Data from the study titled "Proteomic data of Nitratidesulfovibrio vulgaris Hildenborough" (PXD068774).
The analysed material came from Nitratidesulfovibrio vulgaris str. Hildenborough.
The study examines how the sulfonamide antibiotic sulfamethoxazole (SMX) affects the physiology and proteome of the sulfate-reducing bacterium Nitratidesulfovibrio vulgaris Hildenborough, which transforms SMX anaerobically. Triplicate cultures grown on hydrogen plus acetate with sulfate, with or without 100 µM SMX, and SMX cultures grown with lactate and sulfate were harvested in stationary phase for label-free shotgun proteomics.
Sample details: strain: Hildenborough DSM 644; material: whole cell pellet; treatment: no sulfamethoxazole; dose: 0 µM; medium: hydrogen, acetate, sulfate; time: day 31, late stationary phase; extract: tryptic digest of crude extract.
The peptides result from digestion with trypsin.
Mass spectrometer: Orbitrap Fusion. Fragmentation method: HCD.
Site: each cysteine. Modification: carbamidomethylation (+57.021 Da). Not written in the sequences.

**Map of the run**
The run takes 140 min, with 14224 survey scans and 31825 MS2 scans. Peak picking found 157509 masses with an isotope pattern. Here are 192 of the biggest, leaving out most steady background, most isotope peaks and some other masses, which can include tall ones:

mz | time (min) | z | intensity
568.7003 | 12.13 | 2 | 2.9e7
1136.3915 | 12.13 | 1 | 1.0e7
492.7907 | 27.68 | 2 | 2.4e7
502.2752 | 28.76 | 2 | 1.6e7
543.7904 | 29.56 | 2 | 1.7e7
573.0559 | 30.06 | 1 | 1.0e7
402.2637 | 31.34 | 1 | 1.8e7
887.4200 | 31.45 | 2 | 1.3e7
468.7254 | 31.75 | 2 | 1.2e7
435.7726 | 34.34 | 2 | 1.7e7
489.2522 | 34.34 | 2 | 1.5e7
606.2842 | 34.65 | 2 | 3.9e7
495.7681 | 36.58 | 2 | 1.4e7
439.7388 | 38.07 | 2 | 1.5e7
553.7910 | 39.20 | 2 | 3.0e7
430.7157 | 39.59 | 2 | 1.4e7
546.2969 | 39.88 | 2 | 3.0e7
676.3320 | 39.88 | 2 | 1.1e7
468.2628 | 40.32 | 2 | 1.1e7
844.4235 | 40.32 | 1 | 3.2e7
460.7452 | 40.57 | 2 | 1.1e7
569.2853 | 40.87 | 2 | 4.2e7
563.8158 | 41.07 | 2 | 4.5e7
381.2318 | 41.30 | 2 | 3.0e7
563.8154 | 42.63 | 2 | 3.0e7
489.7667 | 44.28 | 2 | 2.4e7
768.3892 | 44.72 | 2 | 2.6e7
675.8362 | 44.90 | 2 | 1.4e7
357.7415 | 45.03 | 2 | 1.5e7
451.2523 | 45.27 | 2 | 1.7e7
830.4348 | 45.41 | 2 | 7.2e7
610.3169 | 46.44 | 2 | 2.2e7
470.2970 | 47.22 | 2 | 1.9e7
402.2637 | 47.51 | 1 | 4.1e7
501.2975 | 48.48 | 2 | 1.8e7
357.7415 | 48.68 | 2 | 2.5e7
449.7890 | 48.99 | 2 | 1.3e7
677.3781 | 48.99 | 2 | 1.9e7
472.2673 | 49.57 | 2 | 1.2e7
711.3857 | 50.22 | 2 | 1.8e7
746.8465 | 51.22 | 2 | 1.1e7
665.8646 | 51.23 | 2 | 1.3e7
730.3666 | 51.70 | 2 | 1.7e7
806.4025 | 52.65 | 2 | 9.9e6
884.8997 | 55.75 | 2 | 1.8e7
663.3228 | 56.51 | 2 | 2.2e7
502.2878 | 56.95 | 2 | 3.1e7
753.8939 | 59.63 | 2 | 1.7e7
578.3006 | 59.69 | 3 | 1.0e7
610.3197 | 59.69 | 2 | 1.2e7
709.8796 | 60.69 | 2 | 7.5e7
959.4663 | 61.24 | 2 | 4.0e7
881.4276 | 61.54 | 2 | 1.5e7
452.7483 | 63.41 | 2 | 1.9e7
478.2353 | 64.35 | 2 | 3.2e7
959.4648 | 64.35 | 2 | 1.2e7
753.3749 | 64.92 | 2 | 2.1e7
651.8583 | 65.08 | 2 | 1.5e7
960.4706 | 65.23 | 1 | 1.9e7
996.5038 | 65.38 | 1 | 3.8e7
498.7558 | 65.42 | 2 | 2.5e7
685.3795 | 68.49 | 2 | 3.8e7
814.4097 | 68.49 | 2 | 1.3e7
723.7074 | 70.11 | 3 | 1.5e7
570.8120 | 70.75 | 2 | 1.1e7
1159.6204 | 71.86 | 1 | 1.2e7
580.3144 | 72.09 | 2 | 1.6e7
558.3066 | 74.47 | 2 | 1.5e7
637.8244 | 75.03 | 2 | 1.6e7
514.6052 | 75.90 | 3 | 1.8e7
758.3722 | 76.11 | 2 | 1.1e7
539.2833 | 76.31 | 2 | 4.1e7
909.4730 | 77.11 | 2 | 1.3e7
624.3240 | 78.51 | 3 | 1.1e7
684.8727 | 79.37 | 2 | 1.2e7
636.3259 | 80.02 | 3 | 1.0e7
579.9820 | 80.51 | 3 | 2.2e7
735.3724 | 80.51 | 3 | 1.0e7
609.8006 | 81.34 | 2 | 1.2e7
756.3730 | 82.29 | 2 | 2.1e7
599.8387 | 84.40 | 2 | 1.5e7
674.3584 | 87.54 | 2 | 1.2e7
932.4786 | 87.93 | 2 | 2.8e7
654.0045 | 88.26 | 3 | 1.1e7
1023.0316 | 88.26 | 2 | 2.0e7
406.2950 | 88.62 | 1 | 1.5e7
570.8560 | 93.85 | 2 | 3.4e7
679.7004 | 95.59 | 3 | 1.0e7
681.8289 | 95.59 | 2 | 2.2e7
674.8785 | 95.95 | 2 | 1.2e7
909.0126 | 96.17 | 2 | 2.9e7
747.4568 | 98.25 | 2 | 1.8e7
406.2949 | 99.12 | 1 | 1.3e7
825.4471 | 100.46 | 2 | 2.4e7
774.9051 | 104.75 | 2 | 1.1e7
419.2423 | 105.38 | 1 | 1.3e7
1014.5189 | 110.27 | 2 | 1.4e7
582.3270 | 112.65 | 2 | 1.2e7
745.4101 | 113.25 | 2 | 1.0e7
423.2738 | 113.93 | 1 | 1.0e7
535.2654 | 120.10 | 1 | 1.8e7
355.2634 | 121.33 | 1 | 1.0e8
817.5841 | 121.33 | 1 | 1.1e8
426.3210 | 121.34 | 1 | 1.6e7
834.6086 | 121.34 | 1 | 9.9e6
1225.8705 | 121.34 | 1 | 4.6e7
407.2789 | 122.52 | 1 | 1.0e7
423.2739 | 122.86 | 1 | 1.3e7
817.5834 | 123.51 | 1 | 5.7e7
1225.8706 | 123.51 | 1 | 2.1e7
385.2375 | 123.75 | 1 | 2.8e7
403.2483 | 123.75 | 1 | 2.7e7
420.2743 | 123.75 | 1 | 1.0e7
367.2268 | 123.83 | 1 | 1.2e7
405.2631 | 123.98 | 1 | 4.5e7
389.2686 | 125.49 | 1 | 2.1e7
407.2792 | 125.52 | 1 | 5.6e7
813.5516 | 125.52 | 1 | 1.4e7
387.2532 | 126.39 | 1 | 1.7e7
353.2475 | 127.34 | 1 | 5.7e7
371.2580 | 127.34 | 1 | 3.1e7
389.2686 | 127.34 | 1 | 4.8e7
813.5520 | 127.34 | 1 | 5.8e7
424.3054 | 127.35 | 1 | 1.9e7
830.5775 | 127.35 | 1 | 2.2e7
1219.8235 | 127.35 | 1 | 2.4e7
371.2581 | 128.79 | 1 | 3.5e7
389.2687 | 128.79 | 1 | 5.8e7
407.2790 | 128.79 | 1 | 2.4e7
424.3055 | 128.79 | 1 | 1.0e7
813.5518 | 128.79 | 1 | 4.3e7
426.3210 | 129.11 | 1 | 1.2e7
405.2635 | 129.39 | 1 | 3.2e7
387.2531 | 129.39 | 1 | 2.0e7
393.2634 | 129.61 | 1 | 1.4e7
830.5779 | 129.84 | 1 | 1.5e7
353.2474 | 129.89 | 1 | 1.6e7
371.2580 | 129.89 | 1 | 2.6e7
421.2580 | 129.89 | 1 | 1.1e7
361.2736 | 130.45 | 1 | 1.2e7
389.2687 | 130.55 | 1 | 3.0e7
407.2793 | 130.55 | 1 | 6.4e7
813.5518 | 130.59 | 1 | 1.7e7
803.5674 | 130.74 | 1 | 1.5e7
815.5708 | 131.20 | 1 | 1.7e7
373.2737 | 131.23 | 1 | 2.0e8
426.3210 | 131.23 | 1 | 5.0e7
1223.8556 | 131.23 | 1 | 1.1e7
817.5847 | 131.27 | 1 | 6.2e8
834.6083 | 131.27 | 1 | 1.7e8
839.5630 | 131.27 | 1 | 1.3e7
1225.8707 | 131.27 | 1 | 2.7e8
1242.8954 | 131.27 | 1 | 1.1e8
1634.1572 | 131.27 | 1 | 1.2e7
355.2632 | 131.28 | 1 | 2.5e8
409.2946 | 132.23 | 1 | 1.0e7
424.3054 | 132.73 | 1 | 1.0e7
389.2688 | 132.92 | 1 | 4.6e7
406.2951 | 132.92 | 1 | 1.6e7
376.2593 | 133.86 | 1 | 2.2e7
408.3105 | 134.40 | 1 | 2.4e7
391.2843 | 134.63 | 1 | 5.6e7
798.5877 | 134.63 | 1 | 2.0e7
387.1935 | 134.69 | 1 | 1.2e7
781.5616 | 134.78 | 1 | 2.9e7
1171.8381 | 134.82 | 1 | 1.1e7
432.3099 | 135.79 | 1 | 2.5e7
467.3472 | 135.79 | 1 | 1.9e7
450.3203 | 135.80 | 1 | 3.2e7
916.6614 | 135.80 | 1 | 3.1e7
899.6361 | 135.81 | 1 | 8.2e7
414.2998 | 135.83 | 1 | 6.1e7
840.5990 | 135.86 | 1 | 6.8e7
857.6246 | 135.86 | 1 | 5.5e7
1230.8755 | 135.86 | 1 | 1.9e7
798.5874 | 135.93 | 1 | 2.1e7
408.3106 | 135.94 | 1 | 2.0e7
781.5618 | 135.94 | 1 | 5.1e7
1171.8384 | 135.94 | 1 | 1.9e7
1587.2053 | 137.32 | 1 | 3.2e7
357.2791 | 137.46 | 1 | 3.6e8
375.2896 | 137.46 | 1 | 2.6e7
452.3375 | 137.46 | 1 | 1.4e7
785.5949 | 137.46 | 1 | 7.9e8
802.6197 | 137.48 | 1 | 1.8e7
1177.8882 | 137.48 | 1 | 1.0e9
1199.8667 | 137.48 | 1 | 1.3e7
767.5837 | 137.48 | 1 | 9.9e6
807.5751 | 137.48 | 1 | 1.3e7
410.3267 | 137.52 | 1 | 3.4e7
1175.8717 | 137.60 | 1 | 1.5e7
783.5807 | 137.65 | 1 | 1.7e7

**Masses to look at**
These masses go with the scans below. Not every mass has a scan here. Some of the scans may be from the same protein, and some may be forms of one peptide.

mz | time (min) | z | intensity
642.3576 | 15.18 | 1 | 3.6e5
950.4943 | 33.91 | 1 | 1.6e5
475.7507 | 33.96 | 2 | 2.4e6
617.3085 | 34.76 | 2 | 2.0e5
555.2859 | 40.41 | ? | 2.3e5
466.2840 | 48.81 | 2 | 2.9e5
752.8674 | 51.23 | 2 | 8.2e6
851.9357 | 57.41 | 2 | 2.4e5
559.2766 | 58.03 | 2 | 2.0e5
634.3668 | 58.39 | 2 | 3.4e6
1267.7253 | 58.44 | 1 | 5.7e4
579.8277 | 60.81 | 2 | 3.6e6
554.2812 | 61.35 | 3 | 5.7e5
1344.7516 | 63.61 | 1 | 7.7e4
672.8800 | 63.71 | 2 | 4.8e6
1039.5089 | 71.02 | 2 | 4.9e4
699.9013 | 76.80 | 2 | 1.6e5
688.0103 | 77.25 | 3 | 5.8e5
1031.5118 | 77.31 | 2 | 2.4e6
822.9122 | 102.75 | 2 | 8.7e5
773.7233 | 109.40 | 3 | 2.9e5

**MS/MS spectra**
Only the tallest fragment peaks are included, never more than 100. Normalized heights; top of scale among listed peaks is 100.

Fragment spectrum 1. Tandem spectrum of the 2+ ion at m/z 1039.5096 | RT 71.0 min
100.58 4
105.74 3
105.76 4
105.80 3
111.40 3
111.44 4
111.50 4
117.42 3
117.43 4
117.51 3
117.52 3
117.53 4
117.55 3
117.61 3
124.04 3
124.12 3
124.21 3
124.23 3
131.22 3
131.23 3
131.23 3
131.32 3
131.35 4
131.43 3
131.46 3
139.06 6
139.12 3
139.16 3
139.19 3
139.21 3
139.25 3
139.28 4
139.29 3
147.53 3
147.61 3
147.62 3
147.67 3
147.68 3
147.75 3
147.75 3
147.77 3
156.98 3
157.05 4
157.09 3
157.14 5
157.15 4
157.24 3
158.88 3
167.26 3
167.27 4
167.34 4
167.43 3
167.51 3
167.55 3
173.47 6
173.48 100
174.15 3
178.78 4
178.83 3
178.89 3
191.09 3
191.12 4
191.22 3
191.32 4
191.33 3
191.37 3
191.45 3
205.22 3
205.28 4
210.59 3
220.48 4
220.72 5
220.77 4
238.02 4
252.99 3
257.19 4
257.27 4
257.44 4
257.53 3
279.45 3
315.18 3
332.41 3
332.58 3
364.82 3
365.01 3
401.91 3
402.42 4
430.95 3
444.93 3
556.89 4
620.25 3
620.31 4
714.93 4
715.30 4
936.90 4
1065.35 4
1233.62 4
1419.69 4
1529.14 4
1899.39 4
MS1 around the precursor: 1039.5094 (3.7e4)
ID: VM(ox)EALVADPAYAEDTTPLR, probability 60%
Protein: Polyribonucleotide nucleotidyltransferase (pnp, Q72ER6), if the peptide is right
Matched peaks:
1233.62  y11+
1419.69  y13+

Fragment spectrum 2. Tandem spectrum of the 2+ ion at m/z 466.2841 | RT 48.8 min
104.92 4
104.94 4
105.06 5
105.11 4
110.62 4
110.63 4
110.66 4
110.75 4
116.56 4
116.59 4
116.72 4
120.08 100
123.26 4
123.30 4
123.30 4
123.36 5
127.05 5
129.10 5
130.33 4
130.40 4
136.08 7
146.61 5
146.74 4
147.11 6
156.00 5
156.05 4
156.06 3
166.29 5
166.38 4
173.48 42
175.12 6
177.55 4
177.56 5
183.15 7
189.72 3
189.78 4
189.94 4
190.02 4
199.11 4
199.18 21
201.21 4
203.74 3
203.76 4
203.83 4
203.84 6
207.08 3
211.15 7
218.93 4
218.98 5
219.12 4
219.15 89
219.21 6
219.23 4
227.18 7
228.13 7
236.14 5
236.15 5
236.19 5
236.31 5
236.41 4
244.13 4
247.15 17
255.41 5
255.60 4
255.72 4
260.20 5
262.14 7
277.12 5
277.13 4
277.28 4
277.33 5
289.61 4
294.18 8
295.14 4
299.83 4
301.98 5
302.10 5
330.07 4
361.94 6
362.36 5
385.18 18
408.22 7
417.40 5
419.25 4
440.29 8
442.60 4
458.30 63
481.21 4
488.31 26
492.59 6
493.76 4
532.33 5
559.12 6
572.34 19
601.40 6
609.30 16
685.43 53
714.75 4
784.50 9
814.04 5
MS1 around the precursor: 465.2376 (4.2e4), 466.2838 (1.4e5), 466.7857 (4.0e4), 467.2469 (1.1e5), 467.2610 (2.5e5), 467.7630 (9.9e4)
ID: FVINPTIK, probability 99%
Protein: Polyribonucleotide nucleotidyltransferase (pnp, Q72ER6)
Matched peaks:
120.08  imm F
219.15  a2+
458.30  y4+
685.43  y6+
572.34  y5+
247.15  b2+
784.50  y7+
440.29  y4-H2O+
228.13  internal IN
147.11  y1+
129.10  y1-H2O+
260.20  y2+
199.11  internal PT

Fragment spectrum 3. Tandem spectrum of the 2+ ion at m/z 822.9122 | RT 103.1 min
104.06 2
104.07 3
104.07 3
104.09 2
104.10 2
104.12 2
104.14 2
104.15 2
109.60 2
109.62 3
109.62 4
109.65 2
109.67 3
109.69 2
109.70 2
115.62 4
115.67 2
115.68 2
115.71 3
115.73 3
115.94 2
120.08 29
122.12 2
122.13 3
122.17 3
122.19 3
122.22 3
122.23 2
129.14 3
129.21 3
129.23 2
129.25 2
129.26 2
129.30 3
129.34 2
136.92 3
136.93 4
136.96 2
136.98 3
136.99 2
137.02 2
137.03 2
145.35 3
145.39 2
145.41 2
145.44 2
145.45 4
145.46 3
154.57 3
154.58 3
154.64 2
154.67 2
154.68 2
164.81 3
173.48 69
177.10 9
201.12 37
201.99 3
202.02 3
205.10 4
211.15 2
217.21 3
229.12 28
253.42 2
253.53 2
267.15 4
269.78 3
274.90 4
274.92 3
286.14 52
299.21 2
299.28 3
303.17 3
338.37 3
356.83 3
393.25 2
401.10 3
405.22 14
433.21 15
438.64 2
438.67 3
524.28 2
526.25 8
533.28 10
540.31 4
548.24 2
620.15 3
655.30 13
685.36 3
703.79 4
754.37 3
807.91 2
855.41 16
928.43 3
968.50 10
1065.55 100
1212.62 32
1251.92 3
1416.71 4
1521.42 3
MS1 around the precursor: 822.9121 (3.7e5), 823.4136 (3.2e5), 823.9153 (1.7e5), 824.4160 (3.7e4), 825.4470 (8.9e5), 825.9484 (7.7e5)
ID: DLGFFPLTVEYSEK, probability 99%
Protein: Polyribonucleotide nucleotidyltransferase (pnp, Q72ER6)
Matched peaks:
1065.55  y9+
286.14  b3+
201.12  a2+
1212.62  y10+
120.08  imm F
229.12  b2+
855.41  y7+
433.21  b4+
405.22  a4+
655.30  y5+
533.28  y9++
968.50  y8+
177.10  internal GF-CO
526.25  y4+
205.10  internal GF
1416.71  y12+
540.31  internal PLTVE
754.37  y6+
211.15  internal PL
524.28  y9-H2O++

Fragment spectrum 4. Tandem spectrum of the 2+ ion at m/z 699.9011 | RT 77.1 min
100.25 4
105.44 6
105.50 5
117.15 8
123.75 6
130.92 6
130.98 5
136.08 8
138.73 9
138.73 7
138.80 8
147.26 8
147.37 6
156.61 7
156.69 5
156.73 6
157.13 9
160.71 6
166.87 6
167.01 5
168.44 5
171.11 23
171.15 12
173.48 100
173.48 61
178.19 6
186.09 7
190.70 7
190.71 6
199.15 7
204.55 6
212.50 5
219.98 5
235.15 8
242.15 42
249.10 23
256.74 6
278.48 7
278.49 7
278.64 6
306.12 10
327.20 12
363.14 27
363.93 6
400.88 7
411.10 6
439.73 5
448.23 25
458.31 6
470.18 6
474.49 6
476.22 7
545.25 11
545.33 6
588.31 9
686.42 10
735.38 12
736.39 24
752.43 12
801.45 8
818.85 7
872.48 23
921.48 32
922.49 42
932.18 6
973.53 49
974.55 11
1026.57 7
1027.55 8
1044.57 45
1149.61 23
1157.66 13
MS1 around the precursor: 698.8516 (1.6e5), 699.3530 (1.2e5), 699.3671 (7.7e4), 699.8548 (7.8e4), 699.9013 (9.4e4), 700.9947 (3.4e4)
ID: VAALATADLDVALR, probability 99%
Protein: Polyribonucleotide nucleotidyltransferase (pnp, Q72ER6)
Matched peaks:
973.53  y9+
1044.57  y10+
242.15  b3+
171.11  b2+
872.48  y8+
1157.66  y11+
327.20  internal AALA
686.42  y6+
801.45  y7+
1027.55  y10-NH3+
1026.57  y10-H2O+
458.31  y4+

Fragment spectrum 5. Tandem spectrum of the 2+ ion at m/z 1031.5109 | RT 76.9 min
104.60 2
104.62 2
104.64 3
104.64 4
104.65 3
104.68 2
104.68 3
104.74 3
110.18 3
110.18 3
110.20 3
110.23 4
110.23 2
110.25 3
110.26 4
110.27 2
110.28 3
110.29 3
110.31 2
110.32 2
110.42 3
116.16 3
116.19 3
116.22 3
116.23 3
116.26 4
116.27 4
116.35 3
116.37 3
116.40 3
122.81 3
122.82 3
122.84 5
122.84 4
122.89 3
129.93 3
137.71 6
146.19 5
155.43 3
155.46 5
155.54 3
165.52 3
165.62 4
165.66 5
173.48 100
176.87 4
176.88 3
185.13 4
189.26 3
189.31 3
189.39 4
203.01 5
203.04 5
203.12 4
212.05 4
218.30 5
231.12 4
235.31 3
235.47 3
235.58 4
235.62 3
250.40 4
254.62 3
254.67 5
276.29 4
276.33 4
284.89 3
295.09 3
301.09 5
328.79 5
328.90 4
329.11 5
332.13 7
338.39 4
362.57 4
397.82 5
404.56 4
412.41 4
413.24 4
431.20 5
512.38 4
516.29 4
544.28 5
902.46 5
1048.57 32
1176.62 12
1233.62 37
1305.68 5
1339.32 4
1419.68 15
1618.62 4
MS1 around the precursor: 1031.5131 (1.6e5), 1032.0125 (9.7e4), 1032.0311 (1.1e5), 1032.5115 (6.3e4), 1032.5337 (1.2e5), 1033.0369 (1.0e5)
ID: VMEALVADPAYAEDTTPLR, probability 90%
Protein: Polyribonucleotide nucleotidyltransferase (pnp, Q72ER6)
Matched peaks:
1233.62  y11+
1419.68  y13+
544.28  b5+
431.20  b4+
902.46  y8+
231.12  b2+
203.12  a2+
516.29  a5+

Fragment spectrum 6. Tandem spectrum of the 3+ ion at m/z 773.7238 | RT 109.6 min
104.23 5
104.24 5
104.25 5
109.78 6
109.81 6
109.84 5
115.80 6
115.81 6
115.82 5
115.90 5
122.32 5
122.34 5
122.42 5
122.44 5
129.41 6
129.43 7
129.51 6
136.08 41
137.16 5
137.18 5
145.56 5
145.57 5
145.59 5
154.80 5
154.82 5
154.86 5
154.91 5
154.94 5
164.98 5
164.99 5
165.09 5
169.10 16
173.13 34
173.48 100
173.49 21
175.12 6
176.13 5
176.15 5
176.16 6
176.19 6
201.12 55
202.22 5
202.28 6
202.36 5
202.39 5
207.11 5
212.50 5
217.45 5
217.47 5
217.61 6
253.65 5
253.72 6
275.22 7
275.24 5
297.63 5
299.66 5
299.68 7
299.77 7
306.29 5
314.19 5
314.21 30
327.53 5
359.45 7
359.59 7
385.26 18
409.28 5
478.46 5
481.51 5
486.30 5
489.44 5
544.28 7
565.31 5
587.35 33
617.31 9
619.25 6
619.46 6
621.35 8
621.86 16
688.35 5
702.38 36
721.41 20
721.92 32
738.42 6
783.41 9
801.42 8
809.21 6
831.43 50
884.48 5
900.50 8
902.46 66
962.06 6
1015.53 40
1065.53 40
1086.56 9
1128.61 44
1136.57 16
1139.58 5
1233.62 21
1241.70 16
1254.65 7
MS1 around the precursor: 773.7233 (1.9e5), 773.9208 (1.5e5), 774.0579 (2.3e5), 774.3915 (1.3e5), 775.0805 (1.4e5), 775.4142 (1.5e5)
Compared with scan 5, the neutral mass is about 257.14 Da heavier. Shared peaks include scan 5's y8+ and y11+. Moved by the same mass: that scan's b5+ to 801.42 (b7+ here).
ID: EKVMEALVADPAYAEDTTPLR, probability 98%
Protein: Polyribonucleotide nucleotidyltransferase (pnp, Q72ER6)
Matched peaks:
902.46  y8+
831.43  y7+
136.08  imm Y
1065.53  y9+
702.38  y6+
587.35  y5+
1233.62  y11+
385.26  y3+
1136.57  y10+
783.41  b7-H2O+
1086.56  b10+
617.31  y11++
801.42  b7+
1254.65  b12+
175.12  y1+
486.30  y4+

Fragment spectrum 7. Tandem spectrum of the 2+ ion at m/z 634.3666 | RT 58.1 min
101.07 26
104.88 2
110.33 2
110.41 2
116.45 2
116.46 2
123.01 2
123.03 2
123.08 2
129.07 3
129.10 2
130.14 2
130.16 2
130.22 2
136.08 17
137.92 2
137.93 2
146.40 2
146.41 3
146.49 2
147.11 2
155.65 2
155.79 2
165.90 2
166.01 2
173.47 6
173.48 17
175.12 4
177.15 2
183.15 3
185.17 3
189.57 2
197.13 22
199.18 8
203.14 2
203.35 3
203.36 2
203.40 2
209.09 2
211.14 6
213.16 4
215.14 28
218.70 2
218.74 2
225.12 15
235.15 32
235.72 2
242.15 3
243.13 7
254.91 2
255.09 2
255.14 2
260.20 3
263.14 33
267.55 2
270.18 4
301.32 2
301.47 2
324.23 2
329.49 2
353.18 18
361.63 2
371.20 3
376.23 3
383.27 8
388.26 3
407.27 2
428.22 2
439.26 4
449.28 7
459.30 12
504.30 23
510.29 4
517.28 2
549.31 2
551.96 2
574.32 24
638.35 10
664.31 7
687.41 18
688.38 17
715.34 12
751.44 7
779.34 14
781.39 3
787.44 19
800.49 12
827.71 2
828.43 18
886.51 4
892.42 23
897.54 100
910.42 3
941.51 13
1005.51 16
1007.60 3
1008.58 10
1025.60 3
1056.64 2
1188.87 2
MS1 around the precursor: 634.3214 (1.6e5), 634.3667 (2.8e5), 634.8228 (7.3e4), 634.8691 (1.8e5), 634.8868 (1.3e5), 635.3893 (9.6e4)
ID: EIQPLIDAQLK, probability 99%
Protein: Polyribonucleotide nucleotidyltransferase (pnp, Q72ER6)
Matched peaks:
897.54  y8+
215.14  a2+
101.07  imm Q
574.32  y5+
504.30  y9-H2O++
353.18  b3-H2O+
687.41  y6+
225.12  b2-H2O+
800.49  y7+
459.30  y4+
1008.58  y9-NH3+
638.35  internal PLIDAQ
243.13  b2+
449.28  y8++
439.26  internal PLID
510.29  internal PLIDA
371.20  b3+
260.20  y2+
1025.60  y9+
388.26  y3+
1007.60  y9-H2O+
428.22  internal IDAQ
324.23  internal PLI
147.11  y1+
129.10  y1-H2O+
Probable co-eluting peptide: LVVAVVGATGAVGR, 2+, precursor 634.89. Ions: y1+ 175.12, b2+ 213.16, b4+ 383.27, y8+ 688.38, y9+ 787.44, y10+ 886.51

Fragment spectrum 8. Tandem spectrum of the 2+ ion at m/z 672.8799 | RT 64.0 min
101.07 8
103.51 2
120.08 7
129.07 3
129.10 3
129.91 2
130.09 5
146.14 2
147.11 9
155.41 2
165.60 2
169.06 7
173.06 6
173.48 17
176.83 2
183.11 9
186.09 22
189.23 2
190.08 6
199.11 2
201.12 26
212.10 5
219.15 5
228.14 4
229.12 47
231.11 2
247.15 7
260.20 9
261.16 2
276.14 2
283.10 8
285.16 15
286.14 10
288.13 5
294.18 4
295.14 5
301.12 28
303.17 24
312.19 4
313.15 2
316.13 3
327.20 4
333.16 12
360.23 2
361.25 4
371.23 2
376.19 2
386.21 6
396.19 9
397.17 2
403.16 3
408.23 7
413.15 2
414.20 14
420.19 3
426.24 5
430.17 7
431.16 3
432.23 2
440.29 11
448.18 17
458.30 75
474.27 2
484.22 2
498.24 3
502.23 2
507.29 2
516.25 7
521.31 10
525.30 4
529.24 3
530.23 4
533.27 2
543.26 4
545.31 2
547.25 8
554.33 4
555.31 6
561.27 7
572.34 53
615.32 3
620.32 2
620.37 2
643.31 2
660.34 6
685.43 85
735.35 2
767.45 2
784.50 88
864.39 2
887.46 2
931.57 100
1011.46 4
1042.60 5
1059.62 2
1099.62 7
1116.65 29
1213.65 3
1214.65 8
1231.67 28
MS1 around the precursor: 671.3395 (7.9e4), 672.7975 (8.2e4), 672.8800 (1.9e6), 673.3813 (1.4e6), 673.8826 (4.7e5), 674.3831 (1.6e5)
Compared with scan 2, this peptide measures about 413.19 Da heavier. The peaks in common include that scan's y1+, y2+, y4+, y5+, y6+ and y7+. Moved by the same mass: scan 2's b2+ to 660.34 (b6+ here).
ID: IDGQFVINPTIK, probability 99%
Protein: Polyribonucleotide nucleotidyltransferase (pnp, Q72ER6)
Matched peaks:
931.57  y8+
784.50  y7+
685.43  y6+
458.30  y4+
572.34  y5+
229.12  b2+
1116.65  y10+
301.12  internal DGQ
1231.67  y11+
201.12  a2+
186.09  internal GQ
448.18  internal DGQF
414.20  b4+
333.16  internal GQF
440.29  y4-H2O+
521.31  y9-H2O++
286.14  b3+
147.11  y1+
260.20  y2+
396.19  b4-H2O+
101.07  imm Q
1214.65  y11-NH3+
247.15  internal FV
120.08  imm F
1099.62  y10-NH3+
561.27  b5+
555.31  y5-NH3+
173.06  internal DG
386.21  a4+
660.34  b6+
219.15  internal FV-CO
426.24  internal INPT
212.10  internal NP
295.14  internal NPT-H2O
130.09  y1-NH3+
1042.60  y9-NH3+
294.18  internal PTI-H2O
554.33  y5-H2O+
327.20  internal VIN
361.25  y3+
228.14  internal IN
312.19  internal PTI
543.26  b5-H2O+
129.10  y1-H2O+
1213.65  y11-H2O+
643.31  b6-NH3+
360.23  internal FVI
533.27  a5+
313.15  internal NPT
1059.62  y9+
432.23  internal GQFV
397.17  b4-NH3+
474.27  internal FVIN
199.11  internal PT
276.14  internal QF
887.46  b8+

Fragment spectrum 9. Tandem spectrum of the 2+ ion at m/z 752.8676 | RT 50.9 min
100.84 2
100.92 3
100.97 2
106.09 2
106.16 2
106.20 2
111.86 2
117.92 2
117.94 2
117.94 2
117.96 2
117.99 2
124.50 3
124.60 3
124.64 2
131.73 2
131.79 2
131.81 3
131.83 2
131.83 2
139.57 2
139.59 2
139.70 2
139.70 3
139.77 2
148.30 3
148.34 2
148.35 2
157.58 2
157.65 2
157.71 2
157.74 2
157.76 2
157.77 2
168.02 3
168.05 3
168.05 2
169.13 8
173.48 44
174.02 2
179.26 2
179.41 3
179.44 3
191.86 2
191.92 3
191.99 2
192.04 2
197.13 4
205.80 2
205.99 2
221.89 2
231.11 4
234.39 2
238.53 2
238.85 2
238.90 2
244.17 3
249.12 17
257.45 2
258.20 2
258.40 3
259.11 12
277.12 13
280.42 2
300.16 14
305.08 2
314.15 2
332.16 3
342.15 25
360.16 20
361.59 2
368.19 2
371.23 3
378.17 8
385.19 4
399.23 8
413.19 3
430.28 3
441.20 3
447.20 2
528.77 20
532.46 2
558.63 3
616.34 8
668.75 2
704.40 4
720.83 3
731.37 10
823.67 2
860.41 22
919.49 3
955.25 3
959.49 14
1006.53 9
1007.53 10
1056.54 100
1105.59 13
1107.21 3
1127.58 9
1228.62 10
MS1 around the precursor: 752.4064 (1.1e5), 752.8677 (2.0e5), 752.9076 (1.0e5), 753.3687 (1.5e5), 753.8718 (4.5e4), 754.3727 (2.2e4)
ID: EFTAPVEDADLAAR, probability 99%
Protein: Polyribonucleotide nucleotidyltransferase (pnp, Q72ER6)
Matched peaks:
1056.54  y10+
860.41  y8+
360.16  b3-H2O+
528.77  y10++
249.12  a2+
959.49  y9+
277.12  b2+
259.11  b2-H2O+
731.37  y7+
1228.62  y12+
1127.58  y11+
169.13  internal PV-CO
616.34  y6+
378.17  b3+
197.13  internal PV
430.28  y4+
441.20  internal PVED
Probable co-eluting peptide: ADLVVSSQPISYPK, 2+, precursor 752.41. Ions: y2+ 244.17, b3+ 300.16, b4+ 399.23, y6+ 704.40, y8+ 919.49, y9+ 1006.53, y10+ 1105.59

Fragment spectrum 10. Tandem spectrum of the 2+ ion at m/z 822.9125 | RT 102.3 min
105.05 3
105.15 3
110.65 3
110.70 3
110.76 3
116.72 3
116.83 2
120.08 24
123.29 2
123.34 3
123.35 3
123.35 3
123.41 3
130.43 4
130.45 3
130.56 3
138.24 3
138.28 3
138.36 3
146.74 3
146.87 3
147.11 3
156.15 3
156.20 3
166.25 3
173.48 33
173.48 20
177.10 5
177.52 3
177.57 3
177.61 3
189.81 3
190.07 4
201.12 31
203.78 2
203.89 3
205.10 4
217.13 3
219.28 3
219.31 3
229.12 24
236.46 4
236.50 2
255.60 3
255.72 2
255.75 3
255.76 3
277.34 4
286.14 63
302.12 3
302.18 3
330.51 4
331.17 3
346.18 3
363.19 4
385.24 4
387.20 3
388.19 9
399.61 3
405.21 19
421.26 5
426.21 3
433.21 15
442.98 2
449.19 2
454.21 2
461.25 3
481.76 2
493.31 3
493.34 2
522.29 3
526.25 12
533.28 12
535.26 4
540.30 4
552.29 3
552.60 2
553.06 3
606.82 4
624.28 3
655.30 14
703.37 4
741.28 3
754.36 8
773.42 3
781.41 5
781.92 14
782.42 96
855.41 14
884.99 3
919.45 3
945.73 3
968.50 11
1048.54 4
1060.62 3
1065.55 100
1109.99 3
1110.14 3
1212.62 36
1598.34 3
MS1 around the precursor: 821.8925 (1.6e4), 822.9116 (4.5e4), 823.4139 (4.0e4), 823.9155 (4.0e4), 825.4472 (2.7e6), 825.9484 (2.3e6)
The same precursor as scan 3. The peaks in common include that scan's y4+, y5+, y6+, y7+, y8+, y9+, y9++ and y10+.
ID: DLGFFPLTVEYSEK, probability 99%
Protein: Polyribonucleotide nucleotidyltransferase (pnp, Q72ER6)
Matched peaks:
1065.55  y9+
286.14  b3+
1212.62  y10+
201.12  a2+
120.08  imm F
229.12  b2+
405.21  a4+
433.21  b4+
855.41  y7+
655.30  y5+
526.25  y4+
533.28  y9++
968.50  y8+
754.36  y6+
177.10  internal GF-CO
363.19  y3+
703.37  internal PLTVEY
205.10  internal GF
606.82  y10++
540.30  internal PLTVE
147.11  y1+

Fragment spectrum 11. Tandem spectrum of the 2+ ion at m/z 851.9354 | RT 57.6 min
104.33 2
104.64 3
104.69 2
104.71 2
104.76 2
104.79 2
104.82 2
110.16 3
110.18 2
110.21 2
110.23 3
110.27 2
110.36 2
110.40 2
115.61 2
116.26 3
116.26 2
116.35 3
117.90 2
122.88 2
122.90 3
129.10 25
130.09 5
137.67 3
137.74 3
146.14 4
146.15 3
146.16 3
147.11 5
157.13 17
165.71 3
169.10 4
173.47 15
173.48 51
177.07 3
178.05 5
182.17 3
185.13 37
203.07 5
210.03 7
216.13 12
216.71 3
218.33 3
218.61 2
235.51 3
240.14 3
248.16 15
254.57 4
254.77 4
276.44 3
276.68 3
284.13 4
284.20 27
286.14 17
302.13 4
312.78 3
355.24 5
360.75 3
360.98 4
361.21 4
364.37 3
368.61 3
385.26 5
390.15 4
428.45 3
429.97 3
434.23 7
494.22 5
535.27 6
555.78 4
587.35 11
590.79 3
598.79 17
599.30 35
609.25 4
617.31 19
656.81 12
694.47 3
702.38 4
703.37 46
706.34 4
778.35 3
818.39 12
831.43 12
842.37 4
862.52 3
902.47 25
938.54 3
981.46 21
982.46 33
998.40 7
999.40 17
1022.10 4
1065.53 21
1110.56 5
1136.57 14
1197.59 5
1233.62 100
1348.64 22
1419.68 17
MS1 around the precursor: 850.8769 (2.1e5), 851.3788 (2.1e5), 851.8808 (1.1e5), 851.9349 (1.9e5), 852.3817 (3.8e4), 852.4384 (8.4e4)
Compared with scan 5, this peptide measures about 359.15 Da lighter. Shared peaks include that scan's y8+, y11+ and y13+. Shifted by that mass: that scan's b5+ to 185.13 (b2+ here).
ID: ALVADPAYAEDTTPLR, probability 99%
Protein: Polyribonucleotide nucleotidyltransferase (pnp, Q72ER6)
Matched peaks:
1233.62  y11+
185.13  b2+
284.20  b3+
902.47  y8+
1348.64  y12+
1065.53  y9+
617.31  y11++
157.13  a2+
1419.68  y13+
286.14  internal VAD
1136.57  y10+
831.43  y7+
587.35  y5+
355.24  b4+
385.26  y3+
702.38  y6+
284.13  internal ADP

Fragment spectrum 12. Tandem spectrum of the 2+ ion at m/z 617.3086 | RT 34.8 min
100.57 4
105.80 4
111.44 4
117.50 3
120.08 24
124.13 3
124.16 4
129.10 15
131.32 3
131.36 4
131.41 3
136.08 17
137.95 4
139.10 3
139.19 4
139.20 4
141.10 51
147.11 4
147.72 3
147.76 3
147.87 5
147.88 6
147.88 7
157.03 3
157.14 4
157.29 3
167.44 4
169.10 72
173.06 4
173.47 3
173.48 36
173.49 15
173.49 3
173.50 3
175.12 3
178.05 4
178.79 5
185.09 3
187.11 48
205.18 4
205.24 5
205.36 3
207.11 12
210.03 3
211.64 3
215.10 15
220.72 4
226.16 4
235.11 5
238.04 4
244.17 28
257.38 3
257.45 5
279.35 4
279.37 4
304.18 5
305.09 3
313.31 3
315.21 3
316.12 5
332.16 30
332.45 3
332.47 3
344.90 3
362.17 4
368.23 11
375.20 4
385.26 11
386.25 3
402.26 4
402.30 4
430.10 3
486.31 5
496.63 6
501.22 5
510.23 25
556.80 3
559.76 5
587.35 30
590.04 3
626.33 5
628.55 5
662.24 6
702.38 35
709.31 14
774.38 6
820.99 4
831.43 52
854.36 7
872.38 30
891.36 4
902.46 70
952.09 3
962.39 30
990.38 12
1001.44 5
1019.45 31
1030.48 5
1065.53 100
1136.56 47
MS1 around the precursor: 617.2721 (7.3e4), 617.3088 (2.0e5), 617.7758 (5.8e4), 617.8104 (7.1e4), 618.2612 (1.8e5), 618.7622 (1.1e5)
Compared with scan 11, the neutral mass is about 469.25 Da lighter. Recurring here: that scan's y3+, y5+, y6+, y7+, y8+, y9+ and y10+.
ID: PAYAEDTTPLR, probability 99%
Protein: Polyribonucleotide nucleotidyltransferase (pnp, Q72ER6)
Matched peaks:
1065.53  y9+
169.10  b2+
902.46  y8+
831.43  y7+
141.10  a2+
1136.56  y10+
702.38  y6+
587.35  y5+
332.16  b3+
136.08  imm Y
207.11  internal AY-CO
385.26  y3+
368.23  y3-NH3+
235.11  internal AY
316.12  internal AED
486.31  y4+
175.12  y1+

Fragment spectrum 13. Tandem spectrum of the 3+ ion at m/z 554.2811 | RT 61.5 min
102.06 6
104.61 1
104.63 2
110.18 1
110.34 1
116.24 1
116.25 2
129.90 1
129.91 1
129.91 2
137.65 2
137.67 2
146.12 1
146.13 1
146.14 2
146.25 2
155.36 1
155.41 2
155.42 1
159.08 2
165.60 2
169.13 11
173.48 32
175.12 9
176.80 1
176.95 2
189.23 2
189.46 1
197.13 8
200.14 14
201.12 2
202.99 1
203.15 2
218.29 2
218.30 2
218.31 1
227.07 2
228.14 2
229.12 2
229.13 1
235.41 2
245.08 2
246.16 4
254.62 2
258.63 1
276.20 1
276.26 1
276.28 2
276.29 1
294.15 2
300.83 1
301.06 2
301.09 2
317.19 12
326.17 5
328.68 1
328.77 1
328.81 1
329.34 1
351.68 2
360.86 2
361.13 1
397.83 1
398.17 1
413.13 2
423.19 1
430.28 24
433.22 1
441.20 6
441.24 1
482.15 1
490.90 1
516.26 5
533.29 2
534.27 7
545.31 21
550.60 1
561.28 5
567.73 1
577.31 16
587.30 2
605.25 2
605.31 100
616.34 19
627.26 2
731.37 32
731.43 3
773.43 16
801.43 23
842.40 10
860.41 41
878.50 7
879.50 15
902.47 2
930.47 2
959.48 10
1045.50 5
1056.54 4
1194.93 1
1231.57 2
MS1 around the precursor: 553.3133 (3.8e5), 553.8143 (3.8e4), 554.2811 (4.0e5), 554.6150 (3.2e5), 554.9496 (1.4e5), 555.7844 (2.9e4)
Against scan 9, this peptide measures about 156.10 Da heavier. Recurring here: scan 9's y4+, y6+, y7+, y8+, y9+ and y10+. Moved by the same mass: scan 9's b2+ to 433.22 (b3+ here), b3+ to 534.27 (b4+ here).
ID: REFTAPVEDADLAAR, probability 99%
Protein: Polyribonucleotide nucleotidyltransferase (pnp, Q72ER6)
Matched peaks:
605.31  b5+
860.41  y8+
731.37  y7+
430.28  y4+
801.43  b7+
545.31  y5+
616.34  y6+
577.31  a5+
773.43  a7+
317.19  y3+
169.13  internal PV-CO
842.40  y8-H2O+
959.48  y9+
175.12  y1+
197.13  internal PV
534.27  b4+
441.20  internal PVED
102.06  imm E
1045.50  b9+
516.26  b4-H2O+
326.17  internal PVE
246.16  y2+
1056.54  y10+
930.47  b8+
351.68  b6++
201.12  internal VE-CO
587.30  b5-H2O+
227.07  internal ED-H2O
1231.57  b11+
627.26  internal PVEDAD
294.15  b5-H2O++
902.47  a8+
229.12  internal VE
245.08  internal ED
433.22  b3+
258.63  b4-H2O++
229.13  y2-NH3+

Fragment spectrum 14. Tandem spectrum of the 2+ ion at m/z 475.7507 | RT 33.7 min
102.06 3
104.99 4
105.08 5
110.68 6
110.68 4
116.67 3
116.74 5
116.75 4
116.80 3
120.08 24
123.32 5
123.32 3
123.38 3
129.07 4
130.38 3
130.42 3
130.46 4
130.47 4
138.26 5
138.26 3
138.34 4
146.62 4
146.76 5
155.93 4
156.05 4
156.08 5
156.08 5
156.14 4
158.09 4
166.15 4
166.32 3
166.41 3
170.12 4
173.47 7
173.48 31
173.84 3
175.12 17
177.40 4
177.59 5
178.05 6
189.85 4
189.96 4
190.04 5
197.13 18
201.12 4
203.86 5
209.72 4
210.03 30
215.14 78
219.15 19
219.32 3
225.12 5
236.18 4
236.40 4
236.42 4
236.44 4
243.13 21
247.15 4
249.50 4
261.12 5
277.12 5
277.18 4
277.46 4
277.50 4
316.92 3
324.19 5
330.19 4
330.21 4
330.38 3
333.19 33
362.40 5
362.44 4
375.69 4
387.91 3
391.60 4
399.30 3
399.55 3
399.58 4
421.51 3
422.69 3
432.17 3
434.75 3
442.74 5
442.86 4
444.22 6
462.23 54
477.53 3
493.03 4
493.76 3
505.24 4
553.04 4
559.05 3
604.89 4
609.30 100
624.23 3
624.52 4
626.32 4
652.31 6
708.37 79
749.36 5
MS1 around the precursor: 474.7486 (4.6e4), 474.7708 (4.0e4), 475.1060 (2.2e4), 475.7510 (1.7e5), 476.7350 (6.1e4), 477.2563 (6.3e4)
ID: EIVFETGR, probability 98%
Protein: Polyribonucleotide nucleotidyltransferase (pnp, Q72ER6)
Matched peaks:
609.30  y5+
708.37  y6+
215.14  a2+
462.23  y4+
333.19  y3+
120.08  imm F
243.13  b2+
219.15  internal VF-CO
175.12  y1+
444.22  y4-H2O+
324.19  b3-H2O+
277.12  internal FE
225.12  b2-H2O+
247.15  internal VF
158.09  y1-NH3+
102.06  a1+

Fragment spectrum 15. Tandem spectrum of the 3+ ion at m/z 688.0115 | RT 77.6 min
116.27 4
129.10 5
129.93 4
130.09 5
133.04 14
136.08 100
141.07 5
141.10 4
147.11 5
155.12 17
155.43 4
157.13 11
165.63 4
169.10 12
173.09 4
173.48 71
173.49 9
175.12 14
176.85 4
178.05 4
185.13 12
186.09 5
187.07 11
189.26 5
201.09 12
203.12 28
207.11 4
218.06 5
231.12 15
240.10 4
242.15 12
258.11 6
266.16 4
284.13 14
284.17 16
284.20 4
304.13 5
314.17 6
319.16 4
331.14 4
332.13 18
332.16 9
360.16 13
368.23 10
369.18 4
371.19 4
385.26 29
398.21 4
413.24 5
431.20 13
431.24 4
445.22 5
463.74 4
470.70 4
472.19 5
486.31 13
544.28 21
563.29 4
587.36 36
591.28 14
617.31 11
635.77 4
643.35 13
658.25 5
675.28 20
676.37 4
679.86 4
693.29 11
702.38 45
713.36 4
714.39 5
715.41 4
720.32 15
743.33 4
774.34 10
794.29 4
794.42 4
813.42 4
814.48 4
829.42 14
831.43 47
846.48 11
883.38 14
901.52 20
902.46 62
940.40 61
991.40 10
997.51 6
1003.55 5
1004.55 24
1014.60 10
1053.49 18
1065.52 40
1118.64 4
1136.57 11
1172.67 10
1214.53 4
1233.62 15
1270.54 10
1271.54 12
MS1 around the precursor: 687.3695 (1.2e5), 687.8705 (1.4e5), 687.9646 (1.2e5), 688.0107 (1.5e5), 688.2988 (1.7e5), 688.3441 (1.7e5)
Same neutral mass as scan 5, at another charge. Recurring here: scan 5's b2+, b4+, b5+, y8+ and y11+.
ID: VMEALVADPAYAEDTTPLR, probability 99%
Protein: Polyribonucleotide nucleotidyltransferase (pnp, Q72ER6)
Matched peaks:
136.08  imm Y
902.46  y8+
831.43  y7+
702.38  y6+
1065.52  y9+
587.36  y5+
385.26  y3+
203.12  a2+
544.28  b5+
332.13  internal MEA
231.12  b2+
1233.62  y11+
175.12  y1+
829.42  b8+
284.13  internal ADP
431.20  b4+
486.31  y4+
360.16  b3+
643.35  b6+
185.13  internal AL
169.10  internal PA
201.09  internal EA
1136.57  y10+
187.07  internal AD
157.13  internal AL-CO
617.31  y11++
368.23  y3-NH3+
332.16  a3+
997.51  b10+
314.17  internal EAL
445.22  internal MEAL
413.24  internal EALV
714.39  b7+
173.09  internal EA-CO
141.10  internal PA-CO
284.20  internal ALV
813.42  y7-H2O+
Probable co-eluting peptide: QGYGTADVGCIGYECFHK, 3+, precursor 687.96. Ions: y1+ 147.11, b2+ 186.09, y2+ 284.17, y3+ 431.24, y4+ 591.28, b7+ 693.29, y5+ 720.32, y6+ 883.38, y7+ 940.40, y8+ 1053.49, y10+ 1270.54

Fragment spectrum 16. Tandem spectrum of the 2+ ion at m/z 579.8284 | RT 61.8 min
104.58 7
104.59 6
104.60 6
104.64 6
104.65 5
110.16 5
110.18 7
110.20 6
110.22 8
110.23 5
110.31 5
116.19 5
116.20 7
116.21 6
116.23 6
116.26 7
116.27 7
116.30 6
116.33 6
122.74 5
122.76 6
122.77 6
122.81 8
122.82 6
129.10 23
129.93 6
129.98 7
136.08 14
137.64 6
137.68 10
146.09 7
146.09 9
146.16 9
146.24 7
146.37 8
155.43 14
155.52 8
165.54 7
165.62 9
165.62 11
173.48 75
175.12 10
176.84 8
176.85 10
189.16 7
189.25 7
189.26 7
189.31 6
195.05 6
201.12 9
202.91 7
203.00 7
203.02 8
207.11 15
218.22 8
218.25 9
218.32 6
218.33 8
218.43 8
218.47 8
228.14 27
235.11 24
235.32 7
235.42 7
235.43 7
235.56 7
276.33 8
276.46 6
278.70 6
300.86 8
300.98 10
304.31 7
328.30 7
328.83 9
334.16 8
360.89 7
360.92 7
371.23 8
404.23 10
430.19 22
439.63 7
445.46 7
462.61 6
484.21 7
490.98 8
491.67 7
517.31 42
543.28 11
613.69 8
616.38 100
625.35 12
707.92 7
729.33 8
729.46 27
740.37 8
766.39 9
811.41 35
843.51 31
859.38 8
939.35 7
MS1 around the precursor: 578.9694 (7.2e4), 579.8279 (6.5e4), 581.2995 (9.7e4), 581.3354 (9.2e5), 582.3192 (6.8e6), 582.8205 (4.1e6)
ID: SDLNIVLAASR, probability 99%
Protein: Polyribonucleotide nucleotidyltransferase (pnp, Q72ER6)
Matched peaks:
616.38  y6+
517.31  y5+
843.51  y8+
729.46  y7+
430.19  b4+
543.28  b5+
404.23  y4+
175.12  y1+

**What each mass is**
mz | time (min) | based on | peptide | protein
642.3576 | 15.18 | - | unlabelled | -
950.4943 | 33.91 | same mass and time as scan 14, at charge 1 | EIVFETGR | pnp
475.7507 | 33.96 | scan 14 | EIVFETGR | pnp
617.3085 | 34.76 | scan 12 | PAYAEDTTPLR | pnp
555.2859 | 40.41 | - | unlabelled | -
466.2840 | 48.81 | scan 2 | FVINPTIK | pnp
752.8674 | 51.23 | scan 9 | EFTAPVEDADLAAR | pnp
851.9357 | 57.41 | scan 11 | ALVADPAYAEDTTPLR | pnp
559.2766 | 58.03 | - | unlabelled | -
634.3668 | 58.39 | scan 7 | EIQPLIDAQLK | pnp
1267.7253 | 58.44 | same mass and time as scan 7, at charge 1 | EIQPLIDAQLK | pnp
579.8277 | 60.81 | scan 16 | SDLNIVLAASR | pnp
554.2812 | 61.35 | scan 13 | REFTAPVEDADLAAR | pnp
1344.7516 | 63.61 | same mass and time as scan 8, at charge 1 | IDGQFVINPTIK | pnp
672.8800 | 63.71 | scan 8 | IDGQFVINPTIK | pnp
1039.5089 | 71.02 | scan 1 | VM(ox)EALVADPAYAEDTTPLR (uncertain) | pnp, if the peptide is right
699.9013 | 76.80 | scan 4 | VAALATADLDVALR | pnp
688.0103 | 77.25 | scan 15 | VMEALVADPAYAEDTTPLR | pnp
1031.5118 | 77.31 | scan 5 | VMEALVADPAYAEDTTPLR | pnp
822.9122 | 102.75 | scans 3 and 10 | DLGFFPLTVEYSEK | pnp
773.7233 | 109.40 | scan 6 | EKVMEALVADPAYAEDTTPLR | pnp

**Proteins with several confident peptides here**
- Scans 2, 3, 4, 5, 6, 7, 8, 9, 10, 11, 12, 13, 14, 15 and 16: 13 peptides of Polyribonucleotide nucleotidyltransferase (pnp, Q72ER6). These scans cover residues 18-25, 55-68, 160-171, 176-186, 214-224, 234-262 and 278-298 of its 760 residues. Scan 1 may belong here too.